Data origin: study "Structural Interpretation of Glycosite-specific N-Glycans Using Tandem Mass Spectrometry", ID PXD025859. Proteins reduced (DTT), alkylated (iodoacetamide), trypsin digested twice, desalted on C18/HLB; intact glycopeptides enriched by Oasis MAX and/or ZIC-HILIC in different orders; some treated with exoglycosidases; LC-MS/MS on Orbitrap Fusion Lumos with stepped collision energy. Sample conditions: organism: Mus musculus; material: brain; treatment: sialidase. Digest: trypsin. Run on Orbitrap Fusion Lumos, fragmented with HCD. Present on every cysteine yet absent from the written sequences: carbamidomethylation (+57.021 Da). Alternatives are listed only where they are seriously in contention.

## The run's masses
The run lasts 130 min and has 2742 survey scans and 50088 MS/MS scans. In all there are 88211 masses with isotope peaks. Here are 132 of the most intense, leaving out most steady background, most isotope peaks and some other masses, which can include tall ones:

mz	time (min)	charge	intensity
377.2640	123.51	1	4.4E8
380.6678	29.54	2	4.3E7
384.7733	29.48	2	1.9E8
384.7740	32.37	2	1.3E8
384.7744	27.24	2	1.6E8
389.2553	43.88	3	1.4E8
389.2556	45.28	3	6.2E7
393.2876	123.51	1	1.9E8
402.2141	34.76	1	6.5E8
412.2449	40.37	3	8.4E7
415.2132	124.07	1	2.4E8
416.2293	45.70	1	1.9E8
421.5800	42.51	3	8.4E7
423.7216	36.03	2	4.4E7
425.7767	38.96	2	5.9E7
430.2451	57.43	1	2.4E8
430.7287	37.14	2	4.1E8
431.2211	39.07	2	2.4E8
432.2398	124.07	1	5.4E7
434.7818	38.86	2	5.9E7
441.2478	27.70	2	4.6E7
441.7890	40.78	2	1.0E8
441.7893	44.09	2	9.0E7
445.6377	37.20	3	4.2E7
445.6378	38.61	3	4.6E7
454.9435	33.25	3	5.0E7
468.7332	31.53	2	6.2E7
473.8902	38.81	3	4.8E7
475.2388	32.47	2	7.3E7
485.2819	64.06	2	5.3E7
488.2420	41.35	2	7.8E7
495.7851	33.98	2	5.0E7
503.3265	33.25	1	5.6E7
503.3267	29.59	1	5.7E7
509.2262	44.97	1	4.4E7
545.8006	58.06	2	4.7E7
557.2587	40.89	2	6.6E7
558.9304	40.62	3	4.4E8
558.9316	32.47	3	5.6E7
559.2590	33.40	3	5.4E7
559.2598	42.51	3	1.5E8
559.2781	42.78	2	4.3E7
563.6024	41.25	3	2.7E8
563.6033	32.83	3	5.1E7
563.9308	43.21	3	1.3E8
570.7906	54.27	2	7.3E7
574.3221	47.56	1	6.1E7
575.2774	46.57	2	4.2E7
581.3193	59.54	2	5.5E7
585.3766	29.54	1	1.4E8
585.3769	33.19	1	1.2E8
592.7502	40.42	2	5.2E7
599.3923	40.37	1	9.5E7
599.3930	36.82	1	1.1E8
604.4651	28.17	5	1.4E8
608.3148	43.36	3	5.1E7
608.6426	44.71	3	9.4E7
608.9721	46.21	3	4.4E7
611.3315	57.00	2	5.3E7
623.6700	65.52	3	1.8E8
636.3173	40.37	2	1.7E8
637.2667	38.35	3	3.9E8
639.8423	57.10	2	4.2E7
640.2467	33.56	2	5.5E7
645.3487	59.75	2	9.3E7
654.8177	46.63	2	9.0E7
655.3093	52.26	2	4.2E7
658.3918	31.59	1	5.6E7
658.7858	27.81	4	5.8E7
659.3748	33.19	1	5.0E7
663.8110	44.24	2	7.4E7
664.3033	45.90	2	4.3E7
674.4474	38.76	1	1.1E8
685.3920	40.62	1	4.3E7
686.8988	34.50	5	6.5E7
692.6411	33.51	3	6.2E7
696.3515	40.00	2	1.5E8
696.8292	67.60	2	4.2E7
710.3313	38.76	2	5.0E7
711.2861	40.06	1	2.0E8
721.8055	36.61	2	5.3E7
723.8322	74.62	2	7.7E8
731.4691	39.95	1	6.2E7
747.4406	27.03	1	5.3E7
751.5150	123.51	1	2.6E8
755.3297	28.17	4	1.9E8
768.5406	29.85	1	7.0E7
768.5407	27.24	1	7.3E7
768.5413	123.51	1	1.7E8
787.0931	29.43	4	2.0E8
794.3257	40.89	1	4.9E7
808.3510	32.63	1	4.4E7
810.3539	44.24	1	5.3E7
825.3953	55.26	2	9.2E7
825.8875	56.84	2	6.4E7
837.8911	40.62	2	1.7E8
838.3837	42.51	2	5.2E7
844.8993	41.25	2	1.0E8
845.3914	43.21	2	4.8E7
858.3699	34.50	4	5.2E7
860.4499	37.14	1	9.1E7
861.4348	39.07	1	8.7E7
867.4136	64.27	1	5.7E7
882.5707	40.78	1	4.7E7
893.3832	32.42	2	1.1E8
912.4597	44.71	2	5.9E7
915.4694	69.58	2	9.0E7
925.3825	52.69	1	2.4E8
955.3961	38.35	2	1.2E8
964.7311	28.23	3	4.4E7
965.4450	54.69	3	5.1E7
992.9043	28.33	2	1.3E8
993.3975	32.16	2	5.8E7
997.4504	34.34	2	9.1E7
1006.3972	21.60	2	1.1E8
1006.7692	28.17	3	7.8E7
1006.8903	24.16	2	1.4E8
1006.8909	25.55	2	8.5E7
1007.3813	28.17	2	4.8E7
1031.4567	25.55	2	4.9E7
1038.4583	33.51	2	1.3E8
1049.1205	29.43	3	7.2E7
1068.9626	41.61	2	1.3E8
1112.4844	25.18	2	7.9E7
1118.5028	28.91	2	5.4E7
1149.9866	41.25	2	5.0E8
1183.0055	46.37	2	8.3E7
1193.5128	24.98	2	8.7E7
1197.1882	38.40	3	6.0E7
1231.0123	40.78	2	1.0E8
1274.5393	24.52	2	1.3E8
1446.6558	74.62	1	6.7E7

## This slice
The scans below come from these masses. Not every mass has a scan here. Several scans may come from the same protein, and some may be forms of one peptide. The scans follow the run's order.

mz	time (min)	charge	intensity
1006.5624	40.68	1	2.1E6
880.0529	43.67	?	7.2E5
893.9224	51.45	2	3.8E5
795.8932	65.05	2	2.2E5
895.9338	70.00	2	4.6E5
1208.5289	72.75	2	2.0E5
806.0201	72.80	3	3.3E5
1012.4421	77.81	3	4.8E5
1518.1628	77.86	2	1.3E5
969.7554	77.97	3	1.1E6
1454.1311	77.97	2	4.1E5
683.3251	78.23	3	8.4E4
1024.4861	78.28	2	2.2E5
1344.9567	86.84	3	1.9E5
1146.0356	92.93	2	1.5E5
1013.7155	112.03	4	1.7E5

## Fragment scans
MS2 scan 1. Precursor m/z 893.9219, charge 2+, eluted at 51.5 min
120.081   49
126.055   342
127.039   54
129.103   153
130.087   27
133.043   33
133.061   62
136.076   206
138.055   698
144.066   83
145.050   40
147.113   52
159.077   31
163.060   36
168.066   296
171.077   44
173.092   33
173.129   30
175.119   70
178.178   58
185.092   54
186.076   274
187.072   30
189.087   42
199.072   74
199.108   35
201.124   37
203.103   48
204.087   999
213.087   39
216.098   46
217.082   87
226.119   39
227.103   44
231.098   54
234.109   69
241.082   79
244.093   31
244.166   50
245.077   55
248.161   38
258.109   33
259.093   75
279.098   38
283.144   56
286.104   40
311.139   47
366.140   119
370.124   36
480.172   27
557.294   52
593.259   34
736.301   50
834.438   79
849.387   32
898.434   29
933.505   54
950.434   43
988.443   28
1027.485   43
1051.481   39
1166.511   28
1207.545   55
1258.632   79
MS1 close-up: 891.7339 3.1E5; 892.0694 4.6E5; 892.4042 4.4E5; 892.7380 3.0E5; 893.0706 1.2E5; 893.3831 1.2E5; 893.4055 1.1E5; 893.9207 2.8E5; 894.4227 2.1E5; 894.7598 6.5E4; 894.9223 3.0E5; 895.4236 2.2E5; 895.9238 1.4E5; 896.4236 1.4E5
Sequence: YDNSLKIVSNASCTTN
Match probability: 0.90
Competing matches: nothing close
Peak identities: 133.061 y(1) +N | 234.109 y(2) +T | 279.098 b(2) +YD | 480.172 b(4) +NS | 593.259 b(5) +L | 834.438 b(7) +KI | 933.505 b(8) +V | 216.098 y(2)-18 | 217.082 y(2)-17 | 133.043 immonium C(cam) | 136.076 immonium Y

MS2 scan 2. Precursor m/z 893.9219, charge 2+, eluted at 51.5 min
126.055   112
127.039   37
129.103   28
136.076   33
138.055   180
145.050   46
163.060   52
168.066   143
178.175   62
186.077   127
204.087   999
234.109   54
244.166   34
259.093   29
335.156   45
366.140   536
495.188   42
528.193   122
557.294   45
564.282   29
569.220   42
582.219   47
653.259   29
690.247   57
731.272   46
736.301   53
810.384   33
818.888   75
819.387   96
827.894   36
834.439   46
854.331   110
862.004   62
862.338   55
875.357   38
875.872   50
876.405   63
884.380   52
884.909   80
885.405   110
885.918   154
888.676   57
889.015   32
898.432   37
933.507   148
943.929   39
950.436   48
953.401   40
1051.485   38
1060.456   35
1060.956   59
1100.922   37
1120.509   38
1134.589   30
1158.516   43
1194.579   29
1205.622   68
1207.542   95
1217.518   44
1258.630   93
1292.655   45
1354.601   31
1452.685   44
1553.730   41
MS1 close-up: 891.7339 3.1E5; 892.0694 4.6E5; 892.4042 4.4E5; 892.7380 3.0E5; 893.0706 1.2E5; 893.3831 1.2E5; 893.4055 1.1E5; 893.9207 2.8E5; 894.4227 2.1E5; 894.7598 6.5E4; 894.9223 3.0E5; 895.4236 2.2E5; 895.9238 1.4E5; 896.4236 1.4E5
Same precursor as scan 1 and at about the same time. Recurring here: that scan's b(7), b(8) and y(2).
Sequence: YDNSLKIVSNASCTTN
Match probability: 0.99
Competing matches: nothing close
Peak identities: 234.109 y(2) +TN | 335.156 y(3) +T | 495.188 y(4) +C | 582.219 y(5) +S | 653.259 y(6) +A | 854.331 y(8) +SN | 953.401 y(9) +V | 1194.579 y(11) +KI | 834.439 b(7) | 933.507 b(8) +V | 1134.589 b(10) +SN | 1205.622 b(11) +A | 1292.655 b(12) +S | 1452.685 b(13) +C | 1553.730 b(14) +T | 827.894 b(15)^2 +T | 818.888 b(15)-18^2 | 819.387 b(15)-17^2 | 884.909 p-18^2 | 885.405 p-17^2 | 136.076 immonium Y

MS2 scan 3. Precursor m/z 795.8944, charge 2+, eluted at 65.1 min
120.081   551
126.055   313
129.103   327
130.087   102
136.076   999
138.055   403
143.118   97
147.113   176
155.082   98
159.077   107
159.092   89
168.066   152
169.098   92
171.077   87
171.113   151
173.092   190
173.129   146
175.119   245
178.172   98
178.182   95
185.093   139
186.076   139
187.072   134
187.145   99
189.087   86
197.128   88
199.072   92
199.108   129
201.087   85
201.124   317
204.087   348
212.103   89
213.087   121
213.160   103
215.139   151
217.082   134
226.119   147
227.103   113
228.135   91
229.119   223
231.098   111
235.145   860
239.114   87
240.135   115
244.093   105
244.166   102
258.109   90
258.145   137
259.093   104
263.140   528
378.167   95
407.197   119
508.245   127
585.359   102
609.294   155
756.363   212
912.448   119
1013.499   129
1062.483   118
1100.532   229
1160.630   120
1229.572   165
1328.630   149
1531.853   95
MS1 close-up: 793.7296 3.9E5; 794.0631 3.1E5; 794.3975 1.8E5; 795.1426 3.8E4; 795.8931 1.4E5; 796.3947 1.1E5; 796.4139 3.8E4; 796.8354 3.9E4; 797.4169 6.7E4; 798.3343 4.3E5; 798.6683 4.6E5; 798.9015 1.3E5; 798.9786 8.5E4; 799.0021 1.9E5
Sequence: YVVESTGVFTTMEK
Match probability: 0.99
Competing matches: nothing close
Peak identities: 147.113 y(1) +K | 407.197 y(3) +ME | 508.245 y(4) +T | 609.294 y(5) +T | 756.363 y(6) +F | 912.448 y(8) +GV | 1013.499 y(9) +T | 1100.532 y(10) +S | 1229.572 y(11) +E | 263.140 b(2) +YV | 129.103 y(1)-18 | 130.087 y(1)-17 | 258.145 y(2)-18 | 235.145 a(2) | 159.077 int TG | 171.077 int ST-18 | 189.087 int ST | 199.072 int ES-18 | 201.124 int VE-28 | 217.082 int ES | 229.119 int VE | 120.081 immonium F | 136.076 immonium Y

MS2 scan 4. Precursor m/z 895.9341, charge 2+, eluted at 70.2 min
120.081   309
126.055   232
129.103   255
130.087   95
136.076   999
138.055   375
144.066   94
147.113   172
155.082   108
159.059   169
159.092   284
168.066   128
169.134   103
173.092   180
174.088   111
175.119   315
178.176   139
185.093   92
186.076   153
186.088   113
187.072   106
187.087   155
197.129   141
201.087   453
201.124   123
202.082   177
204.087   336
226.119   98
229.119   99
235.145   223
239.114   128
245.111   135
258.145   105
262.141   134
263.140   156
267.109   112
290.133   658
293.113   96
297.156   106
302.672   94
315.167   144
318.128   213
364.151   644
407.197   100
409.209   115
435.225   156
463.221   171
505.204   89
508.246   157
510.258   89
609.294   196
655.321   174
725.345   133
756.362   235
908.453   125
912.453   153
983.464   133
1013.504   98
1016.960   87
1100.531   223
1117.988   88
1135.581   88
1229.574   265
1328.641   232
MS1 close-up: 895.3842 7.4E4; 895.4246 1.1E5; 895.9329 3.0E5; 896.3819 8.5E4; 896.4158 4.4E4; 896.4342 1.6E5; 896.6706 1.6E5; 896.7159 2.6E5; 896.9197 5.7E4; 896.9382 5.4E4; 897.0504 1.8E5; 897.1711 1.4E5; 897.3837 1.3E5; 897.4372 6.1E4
Relative to scan 3, this peptide measures about 200.08 Da heavier. Shared peaks include scan 3's y(3), y(4), y(5), y(6), y(8), y(9), y(10) and y(11). Moved by the same mass: scan 3's b(2) to 463.221 (b(4) here).
Sequence: AEYVVESTGVFTTMEK
Match probability: 0.99
Competing matches: nothing close
Peak identities: 147.113 y(1) +K | 407.197 y(3) +ME | 508.246 y(4) +T | 609.294 y(5) +T | 756.362 y(6) +F | 912.453 y(8) +GV | 1013.504 y(9) +T | 1100.531 y(10) +S | 1229.574 y(11) +E | 1328.641 y(12) +V | 201.087 b(2) +AE | 364.151 b(3) +Y | 463.221 b(4) +V | 129.103 y(1)-18 | 130.087 y(1)-17 | 258.145 y(2)-18 | 173.092 a(2) | 435.225 a(4) | 318.128 int EST | 120.081 immonium F | 136.076 immonium Y

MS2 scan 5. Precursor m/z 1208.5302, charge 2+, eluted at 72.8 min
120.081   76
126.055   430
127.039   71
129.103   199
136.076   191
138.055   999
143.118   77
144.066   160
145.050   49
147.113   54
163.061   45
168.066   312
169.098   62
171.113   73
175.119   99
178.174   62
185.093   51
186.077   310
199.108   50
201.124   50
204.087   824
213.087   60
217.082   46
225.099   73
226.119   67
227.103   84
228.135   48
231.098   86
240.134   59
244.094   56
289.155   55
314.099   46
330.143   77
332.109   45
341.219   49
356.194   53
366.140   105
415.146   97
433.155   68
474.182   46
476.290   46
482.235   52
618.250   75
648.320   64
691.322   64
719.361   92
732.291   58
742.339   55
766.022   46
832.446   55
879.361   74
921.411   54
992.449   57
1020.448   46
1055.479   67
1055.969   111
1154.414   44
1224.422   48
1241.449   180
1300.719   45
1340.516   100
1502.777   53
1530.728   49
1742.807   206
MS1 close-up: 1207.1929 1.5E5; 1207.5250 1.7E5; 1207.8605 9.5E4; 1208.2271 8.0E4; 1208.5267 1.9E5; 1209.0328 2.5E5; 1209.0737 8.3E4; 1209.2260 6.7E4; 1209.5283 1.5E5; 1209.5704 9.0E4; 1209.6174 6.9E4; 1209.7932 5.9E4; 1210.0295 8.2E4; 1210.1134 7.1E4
Sequence: GILGYTEDQVVSCDFNSNSHSS
Match probability: 0.90
Competing matches: nothing close
Peak identities: 330.143 y(3) +HSS | 618.250 y(6) +SNS | 732.291 y(7) +N | 879.361 y(8) +F | 1154.414 y(10) +CD | 1241.449 y(11) +S | 1340.516 y(12) +V | 171.113 b(2) +GI | 341.219 b(4) +LG | 1224.422 y(11)-17 | 143.118 a(2) | 120.081 immonium F | 136.076 immonium Y

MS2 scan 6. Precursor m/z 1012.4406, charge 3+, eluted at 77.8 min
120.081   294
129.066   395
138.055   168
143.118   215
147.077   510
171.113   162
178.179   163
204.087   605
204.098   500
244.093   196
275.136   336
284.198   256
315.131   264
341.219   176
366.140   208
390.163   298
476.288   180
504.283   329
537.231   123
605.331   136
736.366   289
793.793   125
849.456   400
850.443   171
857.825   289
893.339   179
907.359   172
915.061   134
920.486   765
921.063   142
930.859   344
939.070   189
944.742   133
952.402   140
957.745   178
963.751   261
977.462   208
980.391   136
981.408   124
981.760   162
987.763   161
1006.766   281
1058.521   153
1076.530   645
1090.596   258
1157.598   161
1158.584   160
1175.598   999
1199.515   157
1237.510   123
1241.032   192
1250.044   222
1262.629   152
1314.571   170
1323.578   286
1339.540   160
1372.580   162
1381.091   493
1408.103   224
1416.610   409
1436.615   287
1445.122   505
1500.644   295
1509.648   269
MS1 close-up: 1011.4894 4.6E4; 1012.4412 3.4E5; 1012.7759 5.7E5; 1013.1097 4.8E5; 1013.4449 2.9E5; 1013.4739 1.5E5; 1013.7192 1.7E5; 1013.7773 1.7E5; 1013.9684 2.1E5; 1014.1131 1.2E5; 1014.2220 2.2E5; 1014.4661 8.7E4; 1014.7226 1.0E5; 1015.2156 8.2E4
Compared with scan 5, the neutral mass is about 619.25 Da heavier. Shared peaks include that scan's b(2) and b(4). Moved by the same mass: that scan's y(6) to 1237.510 (y(13) here).
Sequence: GILGYTEDQVVSCDFNSNSHSSTFDAGAG
Match probability: 0.99
Competing matches: nothing close
Peak identities: 147.077 y(2) +AG | 204.098 y(3) +G | 275.136 y(4) +A | 390.163 y(5) +D | 537.231 y(6) +F | 1237.510 y(13) | 930.859 y(18)^2 | 980.391 y(19)^2 +V | 171.113 b(2) +GI | 284.198 b(3) +L | 341.219 b(4) +G | 504.283 b(5) +Y | 605.331 b(6) +T | 977.462 b(9) +EDQ | 1076.530 b(10) +V | 1175.598 b(11) +V | 1262.629 b(12) +S | 1199.515 b(22)^2 | 1250.044 b(23)^2 +T | 1323.578 b(24)^2 +F | 1381.091 b(25)^2 +D | 1416.610 b(26)^2 +A | 1445.122 b(27)^2 +G | 129.066 y(2)-18 | 1339.540 y(25)-17^2 | 1058.521 b(10)-18 | 1241.032 b(23)-18^2 | 1314.571 b(24)-18^2 | 1372.580 b(25)-17^2 | 1408.103 b(26)-17^2 | 1436.615 b(27)-17^2 | 143.118 a(2) | 476.288 a(5) | 1006.766 p-17^3 | 244.093 int DQ | 315.131 int DAGA | 120.081 immonium F

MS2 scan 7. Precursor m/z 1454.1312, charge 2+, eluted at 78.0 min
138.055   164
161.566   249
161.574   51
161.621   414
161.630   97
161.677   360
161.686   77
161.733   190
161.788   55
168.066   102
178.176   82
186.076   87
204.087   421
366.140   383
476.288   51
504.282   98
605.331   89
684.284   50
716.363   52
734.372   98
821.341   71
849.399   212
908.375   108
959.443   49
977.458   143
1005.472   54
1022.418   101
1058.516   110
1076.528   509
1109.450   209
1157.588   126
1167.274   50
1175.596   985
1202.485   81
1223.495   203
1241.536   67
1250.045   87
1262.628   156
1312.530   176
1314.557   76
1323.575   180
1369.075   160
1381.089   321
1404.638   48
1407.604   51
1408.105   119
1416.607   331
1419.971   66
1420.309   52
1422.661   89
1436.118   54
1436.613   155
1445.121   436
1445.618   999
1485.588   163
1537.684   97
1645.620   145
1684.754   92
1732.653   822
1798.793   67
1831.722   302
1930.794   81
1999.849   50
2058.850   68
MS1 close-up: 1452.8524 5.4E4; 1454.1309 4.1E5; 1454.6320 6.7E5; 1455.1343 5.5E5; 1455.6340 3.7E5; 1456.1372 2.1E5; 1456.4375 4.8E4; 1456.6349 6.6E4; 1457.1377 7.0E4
Against scan 6, this peptide measures about 128.05 Da lighter. Recurring here: that scan's b(9), b(10), b(11), b(12), b(23)^2, b(24)^2, b(25)^2 and b(26)^2. Shifted by that mass: scan 6's y(13) to 1109.450 (y(11) here).
Sequence: GILGYTEDQVVSCDFNSNSHSSTFDAG
Match probability: 0.99
Competing matches: nothing close
Peak identities: 684.284 y(7) | 821.341 y(8) +H | 908.375 y(9) +S | 1022.418 y(10) +N | 1109.450 y(11) +S | 1223.495 y(12) +N | 1485.588 y(14) +DF | 1645.620 y(15) +C | 1732.653 y(16) +S | 1831.722 y(17) +V | 1930.794 y(18) +V | 2058.850 y(19) +Q | 1202.485 y(22)^2 +TED | 1312.530 y(24)^2 +GY | 1369.075 y(25)^2 +L | 504.282 b(5) | 605.331 b(6) +T | 734.372 b(7) +E | 849.399 b(8) +D | 977.458 b(9) +Q | 1076.528 b(10) +V | 1175.596 b(11) +V | 1262.628 b(12) +S | 1422.661 b(13) +C | 1537.684 b(14) +D | 1684.754 b(15) +F | 1798.793 b(16) +N | 1250.045 b(23)^2 | 1323.575 b(24)^2 +F | 1381.089 b(25)^2 +D | 1416.607 b(26)^2 +A | 716.363 b(7)-18 | 959.443 b(9)-18 | 1058.516 b(10)-18 | 1157.588 b(11)-18 | 1404.638 b(13)-18 | 1241.536 b(23)-17^2 | 1407.604 b(26)-18^2 | 1408.105 b(26)-17^2 | 476.288 a(5) | 1445.121 p-18^2 | 1445.618 p-17^2

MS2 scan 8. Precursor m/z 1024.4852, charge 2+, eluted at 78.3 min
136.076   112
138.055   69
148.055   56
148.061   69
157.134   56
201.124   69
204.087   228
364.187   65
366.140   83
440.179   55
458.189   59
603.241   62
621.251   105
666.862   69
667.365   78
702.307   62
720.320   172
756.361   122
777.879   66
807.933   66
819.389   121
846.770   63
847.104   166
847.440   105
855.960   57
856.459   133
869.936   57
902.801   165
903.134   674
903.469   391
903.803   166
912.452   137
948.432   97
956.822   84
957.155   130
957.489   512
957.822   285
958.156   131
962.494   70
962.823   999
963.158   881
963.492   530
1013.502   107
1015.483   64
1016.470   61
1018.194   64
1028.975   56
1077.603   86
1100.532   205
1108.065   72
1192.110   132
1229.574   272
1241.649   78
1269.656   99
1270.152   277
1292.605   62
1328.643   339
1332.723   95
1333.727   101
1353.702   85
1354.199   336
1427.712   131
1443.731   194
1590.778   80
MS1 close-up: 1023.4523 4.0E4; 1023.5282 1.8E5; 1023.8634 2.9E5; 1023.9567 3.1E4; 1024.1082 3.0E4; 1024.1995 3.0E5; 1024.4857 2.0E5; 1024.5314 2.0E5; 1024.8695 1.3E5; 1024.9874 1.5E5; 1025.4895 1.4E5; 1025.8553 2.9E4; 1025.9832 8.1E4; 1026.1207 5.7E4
Compared with scan 4, this peptide measures about 257.10 Da heavier. Recurring here: that scan's y(6), y(8), y(9), y(10), y(11) and y(12). Shifted by that mass: scan 4's b(2) to 458.189 (b(5) here), b(3) to 621.251 (b(6) here), b(4) to 720.320 (b(7) here).
Sequence: EAGAEYVVESTGVFTTMEK
Match probability: 0.90
Competing matches: nothing close
Peak identities: 756.361 y(6) | 912.452 y(8) +GV | 1013.502 y(9) +T | 1100.532 y(10) +S | 1229.574 y(11) +E | 1328.643 y(12) +V | 1427.712 y(13) +V | 1590.778 y(14) +Y | 458.189 b(5) | 621.251 b(6) +Y | 720.320 b(7) +V | 819.389 b(8) +V | 948.432 b(9) +E | 1292.605 b(13) | 440.179 b(5)-18 | 603.241 b(6)-18 | 702.307 b(7)-18 | 1015.483 p-18^2 | 136.076 immonium Y

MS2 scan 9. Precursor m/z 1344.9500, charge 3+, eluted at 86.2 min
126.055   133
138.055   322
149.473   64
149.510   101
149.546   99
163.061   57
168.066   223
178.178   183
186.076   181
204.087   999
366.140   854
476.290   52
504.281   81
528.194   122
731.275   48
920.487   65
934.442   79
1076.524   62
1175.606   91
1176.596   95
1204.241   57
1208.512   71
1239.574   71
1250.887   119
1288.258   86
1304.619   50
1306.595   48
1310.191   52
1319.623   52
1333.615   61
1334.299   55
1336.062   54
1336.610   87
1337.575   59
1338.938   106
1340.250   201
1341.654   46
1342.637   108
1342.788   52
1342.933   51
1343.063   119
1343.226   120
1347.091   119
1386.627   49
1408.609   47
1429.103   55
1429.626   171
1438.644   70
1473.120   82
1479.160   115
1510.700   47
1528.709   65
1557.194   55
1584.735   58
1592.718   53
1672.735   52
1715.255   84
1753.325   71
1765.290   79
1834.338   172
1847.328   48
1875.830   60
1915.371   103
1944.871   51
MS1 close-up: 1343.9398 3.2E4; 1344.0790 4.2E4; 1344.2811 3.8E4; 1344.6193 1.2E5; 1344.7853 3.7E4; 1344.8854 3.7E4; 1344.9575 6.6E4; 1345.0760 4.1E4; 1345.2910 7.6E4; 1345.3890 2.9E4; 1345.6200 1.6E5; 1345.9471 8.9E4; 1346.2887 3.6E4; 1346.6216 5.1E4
Sequence: GILGYTEDQVVSCDFN[-17.0265]SNSHSSTFDAGAGIALNDNFVK
Match probability: 0.15
Competing matches: GILGYTEDQVVSCDFNSN[-17.0265]SHSSTFDAGAGIALNDNFVK, probability 0.15; another sequence or form, probability 0.70
The fragments leave the site open.
Peak identities (first sequence): 920.487 y(8) | 1429.626 y(27)^2 | 1479.160 y(28)^2 +V | 1528.709 y(29)^2 +V | 1765.290 y(33)^2 | 1288.258 y(36)^3 +LGY | 504.281 b(5) | 1076.524 b(10) | 1175.606 b(11) +V | 1557.194 b(30)^2 | 1592.718 b(31)^2 +A | 1239.574 y(24)-18^2 | 476.290 a(5) | 1338.938 p-18^3

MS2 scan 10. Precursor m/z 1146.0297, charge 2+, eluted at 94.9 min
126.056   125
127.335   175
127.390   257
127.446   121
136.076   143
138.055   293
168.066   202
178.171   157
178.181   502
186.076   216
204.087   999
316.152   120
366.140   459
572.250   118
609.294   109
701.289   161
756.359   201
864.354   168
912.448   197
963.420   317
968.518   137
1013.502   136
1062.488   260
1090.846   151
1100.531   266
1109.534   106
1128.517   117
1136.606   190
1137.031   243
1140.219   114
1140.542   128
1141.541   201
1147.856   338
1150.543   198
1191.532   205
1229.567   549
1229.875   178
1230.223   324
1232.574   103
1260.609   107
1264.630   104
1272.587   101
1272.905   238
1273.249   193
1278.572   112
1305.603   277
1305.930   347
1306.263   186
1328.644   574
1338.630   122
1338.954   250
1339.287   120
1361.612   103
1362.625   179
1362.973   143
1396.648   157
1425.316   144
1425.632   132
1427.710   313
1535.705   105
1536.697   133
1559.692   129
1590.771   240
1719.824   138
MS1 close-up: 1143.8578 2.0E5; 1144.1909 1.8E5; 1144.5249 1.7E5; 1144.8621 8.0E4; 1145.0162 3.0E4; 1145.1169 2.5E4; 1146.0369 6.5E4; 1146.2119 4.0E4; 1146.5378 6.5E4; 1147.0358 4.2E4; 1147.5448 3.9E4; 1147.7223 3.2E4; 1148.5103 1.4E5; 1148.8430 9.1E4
Compared with scan 8, the neutral mass is about 243.09 Da heavier. Recurring here: that scan's y(6), y(8), y(9), y(10), y(11), y(12), y(13) and y(14). Moved by the same mass: scan 8's b(5) to 701.289 (b(7) here), b(6) to 864.354 (b(8) here), b(7) to 963.420 (b(9) here), b(8) to 1062.488 (b(10) here), b(9) to 1191.532 (b(11) here).
Sequence: WGEAGAEYVVESTGVFTTMEK
Match probability: 0.50
Competing matches: WADAGAEYVVESTGVFTTMEK, probability 0.35
The evidence is split between these peptides.
Peak identities (first sequence): 609.294 y(5) | 756.359 y(6) +F | 912.448 y(8) +GV | 1013.502 y(9) +T | 1100.531 y(10) +S | 1229.567 y(11) +E | 1328.644 y(12) +V | 1427.710 y(13) +V | 1590.771 y(14) +Y | 1719.824 y(15) +E | 572.250 b(6) | 701.289 b(7) +E | 864.354 b(8) +Y | 963.420 b(9) +V | 1062.488 b(10) +V | 1191.532 b(11) +E | 1278.572 b(12) +S | 1535.705 b(15) +TGV | 1361.612 b(13)-18 | 1137.031 p-18^2 | 316.152 int VES | 136.076 immonium Y | 1536.697 b(15) 13C

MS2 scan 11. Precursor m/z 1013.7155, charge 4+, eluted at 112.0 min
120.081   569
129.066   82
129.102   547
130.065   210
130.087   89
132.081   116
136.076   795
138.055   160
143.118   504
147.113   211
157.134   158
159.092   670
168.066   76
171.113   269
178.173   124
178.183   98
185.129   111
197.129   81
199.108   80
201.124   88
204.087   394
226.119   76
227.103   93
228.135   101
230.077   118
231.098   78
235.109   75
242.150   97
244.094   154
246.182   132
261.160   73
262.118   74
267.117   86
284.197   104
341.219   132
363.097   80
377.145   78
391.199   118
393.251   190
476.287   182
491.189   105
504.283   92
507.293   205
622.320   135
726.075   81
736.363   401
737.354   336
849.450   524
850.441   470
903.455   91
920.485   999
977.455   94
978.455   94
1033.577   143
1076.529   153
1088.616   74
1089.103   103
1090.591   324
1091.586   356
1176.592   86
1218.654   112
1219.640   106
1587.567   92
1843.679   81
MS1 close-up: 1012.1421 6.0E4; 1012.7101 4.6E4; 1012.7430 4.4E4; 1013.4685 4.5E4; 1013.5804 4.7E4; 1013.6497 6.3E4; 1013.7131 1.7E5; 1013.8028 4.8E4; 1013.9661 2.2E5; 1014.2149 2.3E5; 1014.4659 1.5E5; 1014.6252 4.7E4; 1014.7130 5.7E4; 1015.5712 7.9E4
Sequence: GILGYTEDQVVSCDFN[+0.9840]SNSHSSTFDAGAGIALNDNFVK via the M+1 peak
Match probability: 0.30
Competing matches: GILGYTEDQVVSCDFNSN[+0.9840]SHSSTFDAGAGIALNDNFVK via the M+1 peak, probability 0.30; GILGYTEDQVVSCDFN[+0.9840]SN[+0.9840]SHSSTFDAGAGIALNDNFVK, probability 0.20; another sequence or form, probability 0.20
A deamidated peptide is hard to tell from a heavier isotope of the unmodified one.
Peak identities (first sequence): 147.113 y(1) +K | 246.182 y(2) +V | 393.251 y(3) +F | 197.129 y(3)^2 | 507.293 y(4) +N | 622.320 y(5) +D | 736.363 y(6) +N | 849.450 y(7) +L | 920.485 y(8) +A | 1033.577 y(9) +I | 1090.591 y(10) +G | 1218.654 y(12) +GA | 171.113 b(2) +GI | 284.197 b(3) +L | 341.219 b(4) +G | 504.283 b(5) +Y | 977.455 b(9) | 1076.529 b(10) +V | 129.102 y(1)-18 | 130.087 y(1)-17 | 903.455 y(8)-17 | 143.118 a(2) | 476.287 a(5) | 129.066 int AG | 157.134 int IA-28 | 185.129 int IA | 228.135 int QV | 230.077 int ND | 231.098 int TE | 242.150 int AGI | 244.094 int DQ | 262.118 int NF | 363.097 int SCD | 377.145 int DNF | 491.189 int NDNF | 120.081 immonium F | 136.076 immonium Y | 978.455 b(9) 13C | 1091.586 y(10) 13C

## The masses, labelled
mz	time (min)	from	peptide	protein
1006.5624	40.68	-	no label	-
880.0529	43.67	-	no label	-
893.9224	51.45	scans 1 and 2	YDNSLKIVSNASCTTN	Gapdh
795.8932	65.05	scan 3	YVVESTGVFTTMEK	Gapdh
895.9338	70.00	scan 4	AEYVVESTGVFTTMEK	Gapdh
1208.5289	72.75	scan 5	GILGYTEDQVVSCDFNSNSHSS	Gapdh
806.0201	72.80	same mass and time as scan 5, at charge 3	GILGYTEDQVVSCDFNSNSHSS	Gapdh
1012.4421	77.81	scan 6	GILGYTEDQVVSCDFNSNSHSSTFDAGAG	Gapdh
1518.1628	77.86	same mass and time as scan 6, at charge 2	GILGYTEDQVVSCDFNSNSHSSTFDAGAG	Gapdh
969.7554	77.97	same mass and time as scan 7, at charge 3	GILGYTEDQVVSCDFNSNSHSSTFDAG	Gapdh
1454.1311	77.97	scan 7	GILGYTEDQVVSCDFNSNSHSSTFDAG	Gapdh
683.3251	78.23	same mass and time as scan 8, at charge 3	EAGAEYVVESTGVFTTMEK	Gapdh
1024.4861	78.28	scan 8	EAGAEYVVESTGVFTTMEK	Gapdh
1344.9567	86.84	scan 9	GILGYTEDQVVSCDFN[-17.0265]SNSHSSTFDAGAGIALNDNFVK (only a guess)	Gapdh, if the peptide is right
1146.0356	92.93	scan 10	WGEAGAEYVVESTGVFTTMEK (uncertain)	Gapdh, if the peptide is right
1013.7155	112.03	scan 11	GILGYTEDQVVSCDFN[+0.9840]SNSHSSTFDAGAGIALNDNFVK via the M+1 peak (only a guess)	Gapdh, if the peptide is right

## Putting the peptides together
- Scans 1, 2, 3, 4, 5, 6, 7 and 8: 7 peptides of Glyceraldehyde-3-phosphate dehydrogenase (Gapdh, P16858). These scans cover residues 87-105, 138-153 and 270-298 of its 333 residues. Scans 9, 10 and 11 may belong here too.